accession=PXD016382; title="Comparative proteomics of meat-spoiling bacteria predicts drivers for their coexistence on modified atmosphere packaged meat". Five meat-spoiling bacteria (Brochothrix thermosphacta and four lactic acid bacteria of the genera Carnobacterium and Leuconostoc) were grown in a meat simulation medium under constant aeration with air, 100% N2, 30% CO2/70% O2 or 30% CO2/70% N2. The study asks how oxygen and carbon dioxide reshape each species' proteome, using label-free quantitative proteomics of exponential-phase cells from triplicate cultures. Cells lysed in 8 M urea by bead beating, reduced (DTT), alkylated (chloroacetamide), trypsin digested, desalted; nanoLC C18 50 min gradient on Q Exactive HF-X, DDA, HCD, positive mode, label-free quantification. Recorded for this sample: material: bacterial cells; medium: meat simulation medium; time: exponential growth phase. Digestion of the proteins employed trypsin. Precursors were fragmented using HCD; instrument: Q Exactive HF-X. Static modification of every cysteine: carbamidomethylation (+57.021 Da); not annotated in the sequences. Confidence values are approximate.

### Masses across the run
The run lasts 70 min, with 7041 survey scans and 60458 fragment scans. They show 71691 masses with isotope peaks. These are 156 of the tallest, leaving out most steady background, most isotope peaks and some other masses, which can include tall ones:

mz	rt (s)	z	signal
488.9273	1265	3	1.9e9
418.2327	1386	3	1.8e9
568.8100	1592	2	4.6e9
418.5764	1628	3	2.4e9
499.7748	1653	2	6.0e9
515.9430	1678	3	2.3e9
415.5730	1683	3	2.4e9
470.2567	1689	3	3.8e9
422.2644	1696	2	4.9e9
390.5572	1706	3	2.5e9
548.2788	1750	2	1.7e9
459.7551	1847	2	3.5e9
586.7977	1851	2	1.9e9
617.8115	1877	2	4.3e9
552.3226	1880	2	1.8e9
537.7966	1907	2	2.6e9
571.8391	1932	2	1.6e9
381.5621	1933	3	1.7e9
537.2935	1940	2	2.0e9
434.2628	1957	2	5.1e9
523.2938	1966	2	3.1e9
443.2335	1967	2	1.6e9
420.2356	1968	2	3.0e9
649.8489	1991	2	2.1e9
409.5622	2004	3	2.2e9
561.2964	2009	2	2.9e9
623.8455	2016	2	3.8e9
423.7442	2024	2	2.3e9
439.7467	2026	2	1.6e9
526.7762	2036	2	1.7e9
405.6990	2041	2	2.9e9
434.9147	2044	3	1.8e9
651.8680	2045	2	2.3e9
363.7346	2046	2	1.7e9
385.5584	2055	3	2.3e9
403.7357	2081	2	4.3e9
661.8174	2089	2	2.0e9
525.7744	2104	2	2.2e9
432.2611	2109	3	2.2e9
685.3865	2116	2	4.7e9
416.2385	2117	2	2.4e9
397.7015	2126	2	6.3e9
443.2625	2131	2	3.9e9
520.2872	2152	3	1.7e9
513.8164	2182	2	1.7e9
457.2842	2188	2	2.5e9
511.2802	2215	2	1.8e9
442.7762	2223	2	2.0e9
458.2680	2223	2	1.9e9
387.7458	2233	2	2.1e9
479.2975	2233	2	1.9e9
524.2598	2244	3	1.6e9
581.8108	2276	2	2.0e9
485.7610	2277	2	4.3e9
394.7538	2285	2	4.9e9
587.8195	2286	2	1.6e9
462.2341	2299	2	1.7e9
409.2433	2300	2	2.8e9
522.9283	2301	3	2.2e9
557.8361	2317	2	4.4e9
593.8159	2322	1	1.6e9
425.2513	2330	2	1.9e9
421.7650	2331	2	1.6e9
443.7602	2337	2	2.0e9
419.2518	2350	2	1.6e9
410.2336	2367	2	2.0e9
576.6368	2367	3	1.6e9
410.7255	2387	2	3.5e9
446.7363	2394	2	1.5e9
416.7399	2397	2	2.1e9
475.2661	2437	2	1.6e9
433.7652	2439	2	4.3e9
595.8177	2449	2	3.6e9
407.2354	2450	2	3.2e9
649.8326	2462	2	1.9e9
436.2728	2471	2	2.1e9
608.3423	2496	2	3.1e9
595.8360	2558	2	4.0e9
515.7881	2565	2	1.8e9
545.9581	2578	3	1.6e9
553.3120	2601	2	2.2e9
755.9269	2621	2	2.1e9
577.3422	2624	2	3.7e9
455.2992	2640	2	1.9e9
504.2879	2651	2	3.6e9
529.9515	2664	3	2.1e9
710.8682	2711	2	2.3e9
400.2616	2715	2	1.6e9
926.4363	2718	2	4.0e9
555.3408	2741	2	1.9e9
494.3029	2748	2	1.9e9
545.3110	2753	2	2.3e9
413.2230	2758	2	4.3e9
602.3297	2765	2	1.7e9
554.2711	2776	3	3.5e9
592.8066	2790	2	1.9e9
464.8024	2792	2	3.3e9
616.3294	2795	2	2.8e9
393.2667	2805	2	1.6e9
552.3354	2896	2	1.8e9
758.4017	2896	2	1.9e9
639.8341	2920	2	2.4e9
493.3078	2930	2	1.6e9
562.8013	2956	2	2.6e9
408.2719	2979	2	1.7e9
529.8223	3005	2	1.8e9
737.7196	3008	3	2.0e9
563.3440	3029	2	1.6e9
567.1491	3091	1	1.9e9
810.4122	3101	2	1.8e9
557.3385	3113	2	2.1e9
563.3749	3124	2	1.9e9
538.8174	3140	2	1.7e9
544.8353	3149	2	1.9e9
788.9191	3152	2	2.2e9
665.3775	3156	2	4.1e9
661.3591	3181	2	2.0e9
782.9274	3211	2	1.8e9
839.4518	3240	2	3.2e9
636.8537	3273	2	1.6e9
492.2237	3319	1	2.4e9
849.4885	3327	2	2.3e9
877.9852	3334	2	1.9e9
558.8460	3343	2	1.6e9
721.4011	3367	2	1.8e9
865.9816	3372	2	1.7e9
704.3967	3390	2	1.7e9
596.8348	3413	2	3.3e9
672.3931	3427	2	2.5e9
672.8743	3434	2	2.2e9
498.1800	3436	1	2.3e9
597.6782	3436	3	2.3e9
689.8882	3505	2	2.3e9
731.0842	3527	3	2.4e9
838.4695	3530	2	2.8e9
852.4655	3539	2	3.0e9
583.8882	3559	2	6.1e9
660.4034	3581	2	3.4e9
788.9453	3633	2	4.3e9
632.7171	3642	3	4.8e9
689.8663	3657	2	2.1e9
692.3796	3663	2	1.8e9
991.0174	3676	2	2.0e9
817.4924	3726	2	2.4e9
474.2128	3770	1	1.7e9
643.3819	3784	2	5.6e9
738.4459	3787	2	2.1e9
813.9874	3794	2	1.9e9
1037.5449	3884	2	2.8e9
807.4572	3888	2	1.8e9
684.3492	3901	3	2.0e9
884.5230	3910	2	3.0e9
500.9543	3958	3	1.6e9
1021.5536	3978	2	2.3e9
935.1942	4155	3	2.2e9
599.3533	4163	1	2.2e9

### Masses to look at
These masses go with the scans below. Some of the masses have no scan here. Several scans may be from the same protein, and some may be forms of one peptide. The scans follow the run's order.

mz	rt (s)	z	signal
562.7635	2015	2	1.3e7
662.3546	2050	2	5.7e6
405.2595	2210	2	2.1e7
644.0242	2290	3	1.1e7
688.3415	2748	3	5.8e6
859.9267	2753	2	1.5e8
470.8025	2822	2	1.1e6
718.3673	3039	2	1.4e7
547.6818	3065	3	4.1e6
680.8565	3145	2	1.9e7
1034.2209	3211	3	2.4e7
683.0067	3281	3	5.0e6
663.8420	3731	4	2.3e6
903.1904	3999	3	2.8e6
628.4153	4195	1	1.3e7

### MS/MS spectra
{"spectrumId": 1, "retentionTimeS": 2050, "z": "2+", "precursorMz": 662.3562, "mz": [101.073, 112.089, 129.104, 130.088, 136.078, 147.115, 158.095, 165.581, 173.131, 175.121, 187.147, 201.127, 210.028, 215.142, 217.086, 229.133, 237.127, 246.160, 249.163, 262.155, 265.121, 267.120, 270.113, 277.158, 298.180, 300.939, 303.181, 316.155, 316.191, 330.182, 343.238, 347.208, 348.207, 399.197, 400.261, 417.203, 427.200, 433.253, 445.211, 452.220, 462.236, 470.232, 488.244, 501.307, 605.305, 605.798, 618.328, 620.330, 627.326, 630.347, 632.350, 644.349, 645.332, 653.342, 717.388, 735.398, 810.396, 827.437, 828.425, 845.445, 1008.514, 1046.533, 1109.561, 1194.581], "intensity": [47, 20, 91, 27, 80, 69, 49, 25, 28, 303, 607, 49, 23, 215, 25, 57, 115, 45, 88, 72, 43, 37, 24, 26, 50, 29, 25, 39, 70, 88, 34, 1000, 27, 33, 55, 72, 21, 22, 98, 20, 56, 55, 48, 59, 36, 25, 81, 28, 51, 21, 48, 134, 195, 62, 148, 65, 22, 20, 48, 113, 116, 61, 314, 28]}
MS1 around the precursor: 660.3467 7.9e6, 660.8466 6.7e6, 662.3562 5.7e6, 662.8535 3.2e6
Call: TITYQSETGPVK (high)
Annotation: a2+ at 187.15, y10+ at 1109.56, b2+ at 215.14, y7+ at 717.39, y9+ at 1008.51, y8+ at 845.45, y1-H2O+ at 129.10, imm Y at 136.08, b3+ at 316.19, y1+ at 147.12, precursor-H2O++ at 653.34, y5+ at 501.31, y4+ at 400.26, b3-H2O+ at 298.18, y8-NH3+ at 828.43, imm Q at 101.07, y3+ at 343.24, y1-NH3+ at 130.09, y6+ at 630.35, y8-H2O+ at 827.44

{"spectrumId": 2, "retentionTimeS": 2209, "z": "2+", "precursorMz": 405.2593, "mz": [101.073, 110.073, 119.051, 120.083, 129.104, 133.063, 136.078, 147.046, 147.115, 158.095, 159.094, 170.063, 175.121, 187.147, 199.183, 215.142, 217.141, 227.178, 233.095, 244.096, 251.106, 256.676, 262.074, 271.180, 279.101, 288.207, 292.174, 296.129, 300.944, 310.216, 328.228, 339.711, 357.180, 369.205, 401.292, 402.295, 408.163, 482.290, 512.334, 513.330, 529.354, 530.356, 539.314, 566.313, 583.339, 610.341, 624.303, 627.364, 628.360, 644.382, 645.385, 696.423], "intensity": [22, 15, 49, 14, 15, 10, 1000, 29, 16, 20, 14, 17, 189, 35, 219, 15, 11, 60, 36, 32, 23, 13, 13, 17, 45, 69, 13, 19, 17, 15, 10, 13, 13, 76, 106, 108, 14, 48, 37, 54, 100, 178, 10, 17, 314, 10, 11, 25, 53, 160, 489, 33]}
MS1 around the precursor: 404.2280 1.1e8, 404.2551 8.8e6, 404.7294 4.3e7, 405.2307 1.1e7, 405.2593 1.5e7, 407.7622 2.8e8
Call: LITIGHR (high)
Annotation: y5+ at 583.34, a2+ at 199.18, y1+ at 175.12, y3+ at 369.21, b2+ at 227.18, y4+ at 482.29, y6+ at 696.42, y1-NH3+ at 158.10, y5-NH3+ at 566.31, b3-H2O+ at 310.22, imm H at 110.07, y5++ at 292.17, y6-H2O++ at 339.71, b3+ at 328.23

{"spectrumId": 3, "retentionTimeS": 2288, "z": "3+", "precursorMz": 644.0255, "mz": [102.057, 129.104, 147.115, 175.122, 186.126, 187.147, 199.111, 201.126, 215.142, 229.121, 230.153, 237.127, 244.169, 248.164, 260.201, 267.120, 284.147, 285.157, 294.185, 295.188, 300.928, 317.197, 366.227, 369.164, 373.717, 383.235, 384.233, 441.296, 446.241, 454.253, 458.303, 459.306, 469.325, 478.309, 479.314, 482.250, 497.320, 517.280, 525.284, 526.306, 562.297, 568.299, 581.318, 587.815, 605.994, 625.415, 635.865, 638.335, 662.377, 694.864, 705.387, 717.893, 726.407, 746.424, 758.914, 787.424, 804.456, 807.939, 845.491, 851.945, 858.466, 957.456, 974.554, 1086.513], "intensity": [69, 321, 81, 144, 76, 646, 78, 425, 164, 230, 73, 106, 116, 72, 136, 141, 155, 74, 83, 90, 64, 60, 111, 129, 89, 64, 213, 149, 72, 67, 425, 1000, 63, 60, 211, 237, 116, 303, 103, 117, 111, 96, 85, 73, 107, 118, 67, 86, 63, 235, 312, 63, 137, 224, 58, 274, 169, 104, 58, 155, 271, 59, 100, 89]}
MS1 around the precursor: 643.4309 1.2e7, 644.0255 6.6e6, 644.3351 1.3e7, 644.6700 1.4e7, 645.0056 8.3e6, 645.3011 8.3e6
Call: TITYQSETGPVKVPANPK (fairly high)
Annotation: a2+ at 187.15, y1-H2O+ at 129.10, y16++ at 858.47, b2+ at 215.14, y14++ at 726.41, y5+ at 526.31, y2+ at 244.17, y15++ at 807.94, y1+ at 147.12, imm E at 102.06, y14-NH3++ at 717.89, y13++ at 662.38
Likely co-fragmented peptide: DLEGKVDAEEVTKAEAAR, 3+, precursor 644.34. Ions: y1+ at 175.12, b2+ at 229.12, y3+ at 317.20, y4+ at 446.24, y5+ at 517.28, y7+ at 746.42, y8+ at 845.49, b10+ at 1086.51

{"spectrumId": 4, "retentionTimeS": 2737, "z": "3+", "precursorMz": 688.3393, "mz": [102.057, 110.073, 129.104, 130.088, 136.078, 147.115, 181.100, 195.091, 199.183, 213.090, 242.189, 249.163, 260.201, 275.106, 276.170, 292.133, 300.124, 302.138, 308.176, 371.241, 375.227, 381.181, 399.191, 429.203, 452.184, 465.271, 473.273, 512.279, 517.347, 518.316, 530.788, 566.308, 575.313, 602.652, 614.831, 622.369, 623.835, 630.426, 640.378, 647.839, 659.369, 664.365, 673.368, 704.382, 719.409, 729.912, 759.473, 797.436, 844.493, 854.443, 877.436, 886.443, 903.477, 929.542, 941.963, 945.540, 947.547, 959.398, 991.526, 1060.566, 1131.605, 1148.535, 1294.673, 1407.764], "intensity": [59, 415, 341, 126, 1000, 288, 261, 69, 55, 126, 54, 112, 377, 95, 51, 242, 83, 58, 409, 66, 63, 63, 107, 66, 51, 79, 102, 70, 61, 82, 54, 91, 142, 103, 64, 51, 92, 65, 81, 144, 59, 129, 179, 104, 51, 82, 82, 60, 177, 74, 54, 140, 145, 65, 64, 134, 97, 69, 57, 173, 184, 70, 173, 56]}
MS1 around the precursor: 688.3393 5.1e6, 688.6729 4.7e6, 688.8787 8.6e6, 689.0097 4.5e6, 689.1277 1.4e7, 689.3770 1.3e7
Call: YQEAQHSDIM[Oxidation]GVLAEDIK (fairly high)
Annotation: imm Y at 136.08, imm H at 110.07, y2+ at 260.20, y1-H2O+ at 129.10, y1+ at 147.12, b2+ at 292.13, y8+ at 844.49, y5+ at 575.31, y16++ at 886.44, y1-NH3+ at 130.09, b2-NH3+ at 275.11, y16-CH4SO++ at 854.44, b8+ at 959.40, int(LAED) at 429.20, y17-NH3++ at 941.96, y3+ at 375.23, imm E at 102.06, y9+ at 991.53, y16-H2O++ at 877.44, y2-H2O+ at 242.19

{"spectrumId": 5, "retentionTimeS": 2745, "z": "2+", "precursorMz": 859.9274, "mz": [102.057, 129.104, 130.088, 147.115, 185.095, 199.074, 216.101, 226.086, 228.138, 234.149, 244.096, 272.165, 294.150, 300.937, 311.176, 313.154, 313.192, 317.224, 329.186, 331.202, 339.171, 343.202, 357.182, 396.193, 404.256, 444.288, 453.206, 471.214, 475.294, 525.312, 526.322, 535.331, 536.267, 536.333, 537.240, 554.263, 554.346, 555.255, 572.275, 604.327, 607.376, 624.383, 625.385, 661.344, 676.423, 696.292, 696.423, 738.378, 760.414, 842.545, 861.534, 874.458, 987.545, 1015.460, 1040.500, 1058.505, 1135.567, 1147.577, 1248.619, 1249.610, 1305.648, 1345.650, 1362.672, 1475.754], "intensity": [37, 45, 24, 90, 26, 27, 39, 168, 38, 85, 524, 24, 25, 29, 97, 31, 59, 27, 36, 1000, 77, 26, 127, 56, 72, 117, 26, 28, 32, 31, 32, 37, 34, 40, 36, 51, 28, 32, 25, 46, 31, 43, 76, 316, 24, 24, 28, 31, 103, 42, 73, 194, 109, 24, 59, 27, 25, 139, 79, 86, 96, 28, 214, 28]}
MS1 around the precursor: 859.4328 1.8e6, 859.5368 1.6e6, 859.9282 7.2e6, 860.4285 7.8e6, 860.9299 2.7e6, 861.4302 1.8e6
Call: ENLGGTCLNVGCIPSK (high)
Annotation: y3+ at 331.20, b2+ at 244.10, y6+ at 661.34, y13+ at 1362.67, y8+ at 874.46, b2-H2O+ at 226.09, y10+ at 1147.58, b3+ at 357.18, y4+ at 444.29, y9+ at 987.55, y7+ at 760.41, y12+ at 1305.65, y1+ at 147.12, y2+ at 234.15, y11+ at 1248.62, b3-H2O+ at 339.17, y3-H2O+ at 313.19, b10-H2O+ at 1040.50, b4-H2O+ at 396.19, b6-H2O+ at 554.26, y5+ at 604.33, y1-H2O+ at 129.10, a2+ at 216.10, int(NL) at 228.14, a1+ at 102.06, a3+ at 329.19, y14++ at 738.38, y14+ at 1475.75, y13-NH3+ at 1345.65, b10+ at 1058.51, int(PS) at 185.10, b6+ at 572.28, y1-NH3+ at 130.09

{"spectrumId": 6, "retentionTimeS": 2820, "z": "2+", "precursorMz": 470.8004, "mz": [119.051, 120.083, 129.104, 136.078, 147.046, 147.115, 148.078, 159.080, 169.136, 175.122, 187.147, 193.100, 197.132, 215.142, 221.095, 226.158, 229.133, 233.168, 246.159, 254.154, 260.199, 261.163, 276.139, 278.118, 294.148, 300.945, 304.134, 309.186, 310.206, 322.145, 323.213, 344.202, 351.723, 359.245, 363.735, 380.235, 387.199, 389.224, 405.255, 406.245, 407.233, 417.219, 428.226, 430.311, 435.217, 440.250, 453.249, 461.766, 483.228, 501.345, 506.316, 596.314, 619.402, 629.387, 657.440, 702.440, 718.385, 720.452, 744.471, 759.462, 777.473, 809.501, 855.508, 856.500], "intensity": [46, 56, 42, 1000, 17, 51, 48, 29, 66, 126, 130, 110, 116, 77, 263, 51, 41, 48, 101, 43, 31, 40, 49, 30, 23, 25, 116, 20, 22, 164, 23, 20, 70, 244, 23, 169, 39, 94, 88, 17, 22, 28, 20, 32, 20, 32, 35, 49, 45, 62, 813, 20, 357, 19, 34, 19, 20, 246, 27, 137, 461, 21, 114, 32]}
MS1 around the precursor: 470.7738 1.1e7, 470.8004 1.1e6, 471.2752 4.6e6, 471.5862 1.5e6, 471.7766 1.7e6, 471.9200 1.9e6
Call: LTS[Dehydrated]GVAGLLK (very low); or LT[Dehydrated]SGVAGLLK (very low)
Annotation for the leading candidate: a2+ at 187.15, b2-H2O+ at 197.13, y9-H2O++ at 405.26, b2+ at 215.14, y5+ at 501.35, y1+ at 147.12, y1-H2O+ at 129.10, y7+ at 657.44, b5+ at 440.25, y4+ at 430.31, y2+ at 260.20, y8++ at 363.74, y9-H2O+ at 809.50

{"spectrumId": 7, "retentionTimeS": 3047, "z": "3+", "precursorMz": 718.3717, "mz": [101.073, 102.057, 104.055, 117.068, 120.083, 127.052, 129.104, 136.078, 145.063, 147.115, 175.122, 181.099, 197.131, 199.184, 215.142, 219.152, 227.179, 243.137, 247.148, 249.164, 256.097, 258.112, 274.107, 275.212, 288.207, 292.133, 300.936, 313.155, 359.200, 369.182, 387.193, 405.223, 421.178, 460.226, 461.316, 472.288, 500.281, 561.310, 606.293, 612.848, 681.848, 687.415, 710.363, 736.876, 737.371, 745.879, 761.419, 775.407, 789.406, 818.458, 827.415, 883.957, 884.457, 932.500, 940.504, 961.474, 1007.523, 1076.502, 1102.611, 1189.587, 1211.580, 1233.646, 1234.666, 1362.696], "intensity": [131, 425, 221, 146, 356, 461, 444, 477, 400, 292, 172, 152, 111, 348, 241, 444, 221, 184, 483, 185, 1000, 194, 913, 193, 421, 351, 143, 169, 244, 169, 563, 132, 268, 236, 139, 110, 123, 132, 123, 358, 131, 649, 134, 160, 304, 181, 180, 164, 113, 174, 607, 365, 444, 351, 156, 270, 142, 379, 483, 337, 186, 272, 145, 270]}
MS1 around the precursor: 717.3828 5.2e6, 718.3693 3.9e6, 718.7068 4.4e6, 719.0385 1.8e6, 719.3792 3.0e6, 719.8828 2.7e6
Call: GSEIIYQEMGLNMPESVKK (high)
Annotation: b3-H2O+ at 256.10, b3+ at 274.11, y6+ at 687.42, y14++ at 827.42, b4+ at 387.19, y10+ at 1102.61, imm Y at 136.08, b2-H2O+ at 127.05, y15++ iso1 at 884.46, y1-H2O+ at 129.10, imm E at 102.06, b2+ at 145.06, y15++ at 883.96, int(YQ) at 292.13, y8+ at 932.50, int(II-CO) at 199.18, y13-NH3++ at 737.37, y1+ at 147.12, y11+ at 1233.65, y12+ at 1362.70, int(YQE) at 421.18, a4+ at 359.20, int(EI-CO) at 215.14, imm M at 104.06, int(II) at 227.18, int(QE) at 258.11, y2+ at 275.21, int(EI) at 243.14, y13++ at 745.88, y7+ at 818.46, b4-H2O+ at 369.18, y13-H2O++ at 736.88, y16++ at 940.50, a2+ at 117.07, y4+ at 461.32, imm Q at 101.07, y12++ at 681.85, b5+ at 500.28

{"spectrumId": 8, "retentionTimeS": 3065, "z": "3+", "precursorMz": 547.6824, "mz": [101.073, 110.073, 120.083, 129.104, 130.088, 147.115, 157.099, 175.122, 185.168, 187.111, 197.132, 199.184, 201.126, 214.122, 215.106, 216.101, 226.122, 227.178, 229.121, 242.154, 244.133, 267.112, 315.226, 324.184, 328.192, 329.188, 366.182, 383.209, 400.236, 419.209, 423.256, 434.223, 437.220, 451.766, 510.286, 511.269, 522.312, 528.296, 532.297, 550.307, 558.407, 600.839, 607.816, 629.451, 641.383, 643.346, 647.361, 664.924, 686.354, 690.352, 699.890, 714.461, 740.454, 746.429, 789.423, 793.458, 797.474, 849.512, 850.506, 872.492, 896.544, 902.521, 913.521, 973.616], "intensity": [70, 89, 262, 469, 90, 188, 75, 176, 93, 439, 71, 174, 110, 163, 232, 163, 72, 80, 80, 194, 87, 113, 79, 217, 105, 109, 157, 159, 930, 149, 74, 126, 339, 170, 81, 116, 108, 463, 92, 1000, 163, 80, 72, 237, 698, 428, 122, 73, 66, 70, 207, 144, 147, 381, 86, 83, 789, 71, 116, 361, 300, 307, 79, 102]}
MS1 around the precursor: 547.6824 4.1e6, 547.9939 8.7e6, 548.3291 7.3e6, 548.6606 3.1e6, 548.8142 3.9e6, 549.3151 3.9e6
Call: GGVVNKLTSGVAGLLKK (fairly high)
Annotation: y1-H2O+ at 129.10, y6+ at 629.45, y1+ at 147.12, b3+ at 214.12, y5+ at 558.41, y14++ at 714.46, y10+ at 973.62, y1-NH3+ at 130.09, y6++ at 315.23, b10+ at 913.52, y13++ at 664.92
Likely co-fragmented peptide: EHVAIPVVGVIQPGAR, 3+, precursor 547.99. Ions: y1+ at 175.12, b2+ at 267.11, b3+ at 366.18, y4+ at 400.24, b4+ at 437.22, y5+ at 528.30, b5+ at 550.31, y6+ at 641.38, b6+ at 647.36, y7+ at 740.45, b7+ at 746.43, y8+ at 797.47, y9+ at 896.54, b9+ at 902.52

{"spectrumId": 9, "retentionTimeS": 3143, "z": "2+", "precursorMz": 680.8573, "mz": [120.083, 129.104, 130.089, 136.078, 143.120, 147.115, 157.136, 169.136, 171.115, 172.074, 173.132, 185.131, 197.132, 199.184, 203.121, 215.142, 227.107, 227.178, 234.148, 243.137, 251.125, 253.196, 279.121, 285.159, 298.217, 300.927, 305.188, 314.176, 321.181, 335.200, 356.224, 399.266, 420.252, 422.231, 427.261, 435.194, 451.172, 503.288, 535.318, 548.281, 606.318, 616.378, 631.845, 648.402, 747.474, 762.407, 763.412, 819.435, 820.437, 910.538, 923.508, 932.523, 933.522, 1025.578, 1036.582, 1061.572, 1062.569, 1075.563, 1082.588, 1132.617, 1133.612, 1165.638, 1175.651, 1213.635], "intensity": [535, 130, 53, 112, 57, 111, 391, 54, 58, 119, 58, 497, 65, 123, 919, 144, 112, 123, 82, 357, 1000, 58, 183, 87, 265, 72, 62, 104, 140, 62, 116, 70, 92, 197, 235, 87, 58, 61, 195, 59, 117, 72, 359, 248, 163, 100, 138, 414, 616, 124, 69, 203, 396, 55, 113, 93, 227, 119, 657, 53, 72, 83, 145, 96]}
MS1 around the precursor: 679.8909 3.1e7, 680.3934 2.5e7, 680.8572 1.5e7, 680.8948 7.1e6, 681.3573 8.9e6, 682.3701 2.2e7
Call: FMGDYVILSTSK (high)
Annotation: a2+ at 251.13, y10+ at 1082.59, imm F at 120.08, y6+ at 648.40, y4+ at 422.23, y5+ at 535.32, b2+ at 279.12, y7+ at 747.47, y1-H2O+ at 129.10, y8+ at 910.54, imm Y at 136.08, y1+ at 147.12, y11+ at 1213.64, int(GDYV) at 435.19, y2+ at 234.15, y3+ at 335.20, b4+ at 451.17, y1-NH3+ at 130.09
Likely co-fragmented peptide: AILELGGVADVSSK, 2+, precursor 679.89. Ions: b2+ at 185.13, b3+ at 298.22, y3+ at 321.18, y4+ at 420.25, b4+ at 427.26, y6+ at 606.32, y8+ at 762.41, y9+ at 819.44, y10+ at 932.52

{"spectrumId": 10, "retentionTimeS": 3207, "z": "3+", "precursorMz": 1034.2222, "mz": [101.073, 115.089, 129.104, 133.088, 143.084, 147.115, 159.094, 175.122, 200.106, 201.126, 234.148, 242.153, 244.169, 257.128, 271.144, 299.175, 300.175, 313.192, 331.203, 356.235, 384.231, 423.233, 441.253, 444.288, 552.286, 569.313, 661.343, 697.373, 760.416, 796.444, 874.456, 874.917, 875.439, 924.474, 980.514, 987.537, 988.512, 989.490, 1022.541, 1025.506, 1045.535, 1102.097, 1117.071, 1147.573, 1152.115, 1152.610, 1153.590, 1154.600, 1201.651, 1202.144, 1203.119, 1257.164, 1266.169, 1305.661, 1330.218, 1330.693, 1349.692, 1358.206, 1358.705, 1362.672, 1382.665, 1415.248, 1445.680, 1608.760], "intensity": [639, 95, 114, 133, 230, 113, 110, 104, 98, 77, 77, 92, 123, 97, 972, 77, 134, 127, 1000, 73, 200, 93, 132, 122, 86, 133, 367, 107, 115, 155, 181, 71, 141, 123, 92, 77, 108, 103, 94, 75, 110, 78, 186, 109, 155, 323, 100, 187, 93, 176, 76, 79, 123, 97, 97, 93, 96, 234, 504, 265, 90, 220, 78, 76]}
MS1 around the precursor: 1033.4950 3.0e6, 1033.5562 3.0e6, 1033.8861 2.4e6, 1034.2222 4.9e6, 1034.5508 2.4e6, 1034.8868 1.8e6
Call: AAQLGQQVTLIEKEN[Deamidated]LGGTCLNVGCIPSK with an M+1 precursor (fairly high)
Annotation: y3+ at 331.20, b3+ at 271.14, imm Q at 101.07, y25++ at 1358.71, y6+ at 661.34, y21++ at 1152.61, y13+ at 1362.67, b2+ at 143.08, y26++ at 1415.25, b4+ at 384.23, y8+ at 874.46, y22++ at 1202.14, b8+ at 796.44, b6+ at 569.31, b5+ at 441.25, y3-H2O+ at 313.19, y17++ at 924.47, y23++ at 1266.17, y4+ at 444.29, y7+ at 760.42, y1-H2O+ at 129.10, y1+ at 147.12, y19++ at 1045.54, y10+ at 1147.57, b7+ at 697.37, int(AQ) at 200.11, int(QQ) at 257.13, y25-H2O++ at 1349.69, a2+ at 115.09, int(QL) at 242.15, b6-NH3+ at 552.29, y23-H2O++ at 1257.16, int(VT) at 201.13, int(QLG) at 299.18, y2+ at 234.15, y9+ at 987.54, a4+ at 356.24

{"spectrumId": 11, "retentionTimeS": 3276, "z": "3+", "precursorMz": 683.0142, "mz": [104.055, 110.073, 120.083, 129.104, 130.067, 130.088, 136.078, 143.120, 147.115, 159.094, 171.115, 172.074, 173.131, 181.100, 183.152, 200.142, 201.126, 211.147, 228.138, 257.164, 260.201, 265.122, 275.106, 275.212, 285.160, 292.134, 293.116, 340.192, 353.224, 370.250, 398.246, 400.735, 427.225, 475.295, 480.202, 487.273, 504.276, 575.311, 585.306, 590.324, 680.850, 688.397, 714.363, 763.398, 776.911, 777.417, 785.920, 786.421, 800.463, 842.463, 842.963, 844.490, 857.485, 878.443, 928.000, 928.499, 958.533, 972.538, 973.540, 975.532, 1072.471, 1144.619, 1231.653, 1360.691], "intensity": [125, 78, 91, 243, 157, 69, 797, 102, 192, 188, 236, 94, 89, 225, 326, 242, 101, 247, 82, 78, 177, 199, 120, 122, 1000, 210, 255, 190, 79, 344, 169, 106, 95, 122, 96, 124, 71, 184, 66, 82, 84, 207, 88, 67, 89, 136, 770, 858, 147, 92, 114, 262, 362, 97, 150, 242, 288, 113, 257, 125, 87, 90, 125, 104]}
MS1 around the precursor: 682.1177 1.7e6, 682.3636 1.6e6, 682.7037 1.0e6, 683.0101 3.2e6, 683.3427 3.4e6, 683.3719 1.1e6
Compared with scan 4, this peptide measures about 15.98 Da lighter. Recurring here: scan 4's b2+, y1+, y2+, y5+ and y8+. Moved by the same mass, divided by the ion's charge: scan 4's y9+ to 975.53, y16++ to 878.44.
Call: YQEAQHSDIMGVLAEDIK (fairly high)
Annotation: imm Y at 136.08, y8+ at 844.49, y1-H2O+ at 129.10, b2+ at 292.13, y6+ at 688.40, y1+ at 147.12, y5+ at 575.31, y2+ at 260.20, y9+ at 975.53, imm M at 104.06, b2-NH3+ at 275.11, y16++ at 878.44, b8++ at 480.20, imm H at 110.07, y4+ at 504.28, y1-NH3+ at 130.09

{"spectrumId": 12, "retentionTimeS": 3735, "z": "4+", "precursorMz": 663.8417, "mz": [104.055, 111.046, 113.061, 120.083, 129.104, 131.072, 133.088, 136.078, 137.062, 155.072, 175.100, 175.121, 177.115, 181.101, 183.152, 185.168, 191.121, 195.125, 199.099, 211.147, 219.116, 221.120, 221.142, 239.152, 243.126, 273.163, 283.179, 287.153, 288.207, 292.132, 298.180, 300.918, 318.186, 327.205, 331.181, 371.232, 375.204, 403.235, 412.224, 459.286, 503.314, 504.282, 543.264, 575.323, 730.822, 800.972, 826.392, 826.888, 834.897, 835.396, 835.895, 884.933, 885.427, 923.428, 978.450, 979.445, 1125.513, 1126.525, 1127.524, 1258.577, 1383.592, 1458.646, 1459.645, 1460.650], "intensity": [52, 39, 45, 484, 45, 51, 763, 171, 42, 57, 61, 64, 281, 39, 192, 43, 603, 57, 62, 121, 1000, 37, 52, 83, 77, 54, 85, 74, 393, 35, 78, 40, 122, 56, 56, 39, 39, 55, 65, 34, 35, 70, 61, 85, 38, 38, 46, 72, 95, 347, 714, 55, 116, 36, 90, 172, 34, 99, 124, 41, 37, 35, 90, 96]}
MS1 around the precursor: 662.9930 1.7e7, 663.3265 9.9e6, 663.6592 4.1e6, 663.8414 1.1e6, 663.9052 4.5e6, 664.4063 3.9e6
Call: not identified

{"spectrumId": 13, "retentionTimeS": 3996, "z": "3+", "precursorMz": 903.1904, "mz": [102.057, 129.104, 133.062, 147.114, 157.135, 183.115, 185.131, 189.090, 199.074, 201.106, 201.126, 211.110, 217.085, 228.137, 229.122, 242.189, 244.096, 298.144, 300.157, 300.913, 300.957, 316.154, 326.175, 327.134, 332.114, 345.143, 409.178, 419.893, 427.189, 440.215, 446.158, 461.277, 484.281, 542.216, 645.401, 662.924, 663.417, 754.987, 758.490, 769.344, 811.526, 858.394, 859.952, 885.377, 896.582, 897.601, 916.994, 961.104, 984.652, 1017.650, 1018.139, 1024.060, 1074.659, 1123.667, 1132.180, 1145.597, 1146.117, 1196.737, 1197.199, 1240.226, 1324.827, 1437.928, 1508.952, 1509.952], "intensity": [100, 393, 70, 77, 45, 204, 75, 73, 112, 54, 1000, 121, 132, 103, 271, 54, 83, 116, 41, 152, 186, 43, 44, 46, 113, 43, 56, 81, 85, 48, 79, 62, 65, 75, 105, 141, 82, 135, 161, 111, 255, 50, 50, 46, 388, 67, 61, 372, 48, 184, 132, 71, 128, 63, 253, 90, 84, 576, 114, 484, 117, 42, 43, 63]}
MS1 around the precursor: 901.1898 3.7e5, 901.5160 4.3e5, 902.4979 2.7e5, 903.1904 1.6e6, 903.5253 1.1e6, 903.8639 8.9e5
Call: EVSEDNLEGIIALKPDLIIALNTVK (high)
Annotation: a2+ at 201.13, y11+ at 1196.74, y23++ at 1240.23, y1-H2O+ at 129.10, y17++ at 896.58, y18++ at 961.10, b2+ at 229.12, y15++ at 811.53, y21++ at 1132.18, y19++ at 1017.65, y7+ at 758.49, y12++ at 662.92, y14++ at 754.99, int(SE) at 217.09, y20++ at 1074.66, b2-H2O+ at 211.11, y12+ at 1324.83, b3-H2O+ at 298.14, int(SED) at 332.11, int(SE-H2O) at 199.07, b7-H2O+ at 769.34, y6+ at 645.40, int(NL) at 228.14, a1+ at 102.06, b4-H2O+ at 427.19, int(SEDN) at 446.16, y1+ at 147.11, b5-H2O+ at 542.22, int(IA) at 185.13, int(SE-CO) at 189.09, y21-NH3++ at 1123.67, y14+ iso1 at 1509.95, y4+ at 461.28, int(LK) at 242.19, y9+ at 984.65, int(IA-CO) at 157.14, int(PDL) at 326.18, b3+ at 316.15, y14+ at 1508.95, y13+ at 1437.93, int(LEG) at 300.16

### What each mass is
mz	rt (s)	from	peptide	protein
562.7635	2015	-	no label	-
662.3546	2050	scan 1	TITYQSETGPVK	ABC transporter substrate-binding protein (A0A1D2KS97)
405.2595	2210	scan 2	LITIGHR	lpdA
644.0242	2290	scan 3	TITYQSETGPVKVPANPK	ABC transporter substrate-binding protein (A0A1D2KS97)
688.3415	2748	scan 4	YQEAQHSDIM[Oxidation]GVLAEDIK	lpdA
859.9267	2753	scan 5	ENLGGTCLNVGCIPSK	lpdA
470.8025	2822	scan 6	LTS[Dehydrated]GVAGLLK (only a guess)	lpdA, if the peptide is right
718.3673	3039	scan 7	GSEIIYQEMGLNMPESVKK	ABC transporter substrate-binding protein (A0A1D2KS97)
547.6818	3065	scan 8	GGVVNKLTSGVAGLLKK	lpdA
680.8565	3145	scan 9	FMGDYVILSTSK	ABC transporter substrate-binding protein (A0A1D2KS97)
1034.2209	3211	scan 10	AAQLGQQVTLIEKEN[Deamidated]LGGTCLNVGCIPSK with an M+1 precursor	lpdA
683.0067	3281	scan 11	YQEAQHSDIMGVLAEDIK	lpdA
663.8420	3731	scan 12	no label	-
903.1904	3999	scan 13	EVSEDNLEGIIALKPDLIIALNTVK	ABC transporter substrate-binding protein (A0A1D2KS97)
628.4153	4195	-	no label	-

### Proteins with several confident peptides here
- Scans 1, 3, 7, 9 and 13: 5 peptides of ABC transporter substrate-binding protein (BTBSAS_10010, A0A1D2KS97). These scans cover residues 38-55, 96-120, 206-224 and 242-253 of its 307 residues.
- Scans 2, 4, 5, 8, 10 and 11: 5 peptides of Dihydrolipoyl dehydrogenase (lpdA, A0A1D2LH46). These scans cover residues 28-56, 58-82 and 93-109 of its 467 residues. Scan 6 may belong here too.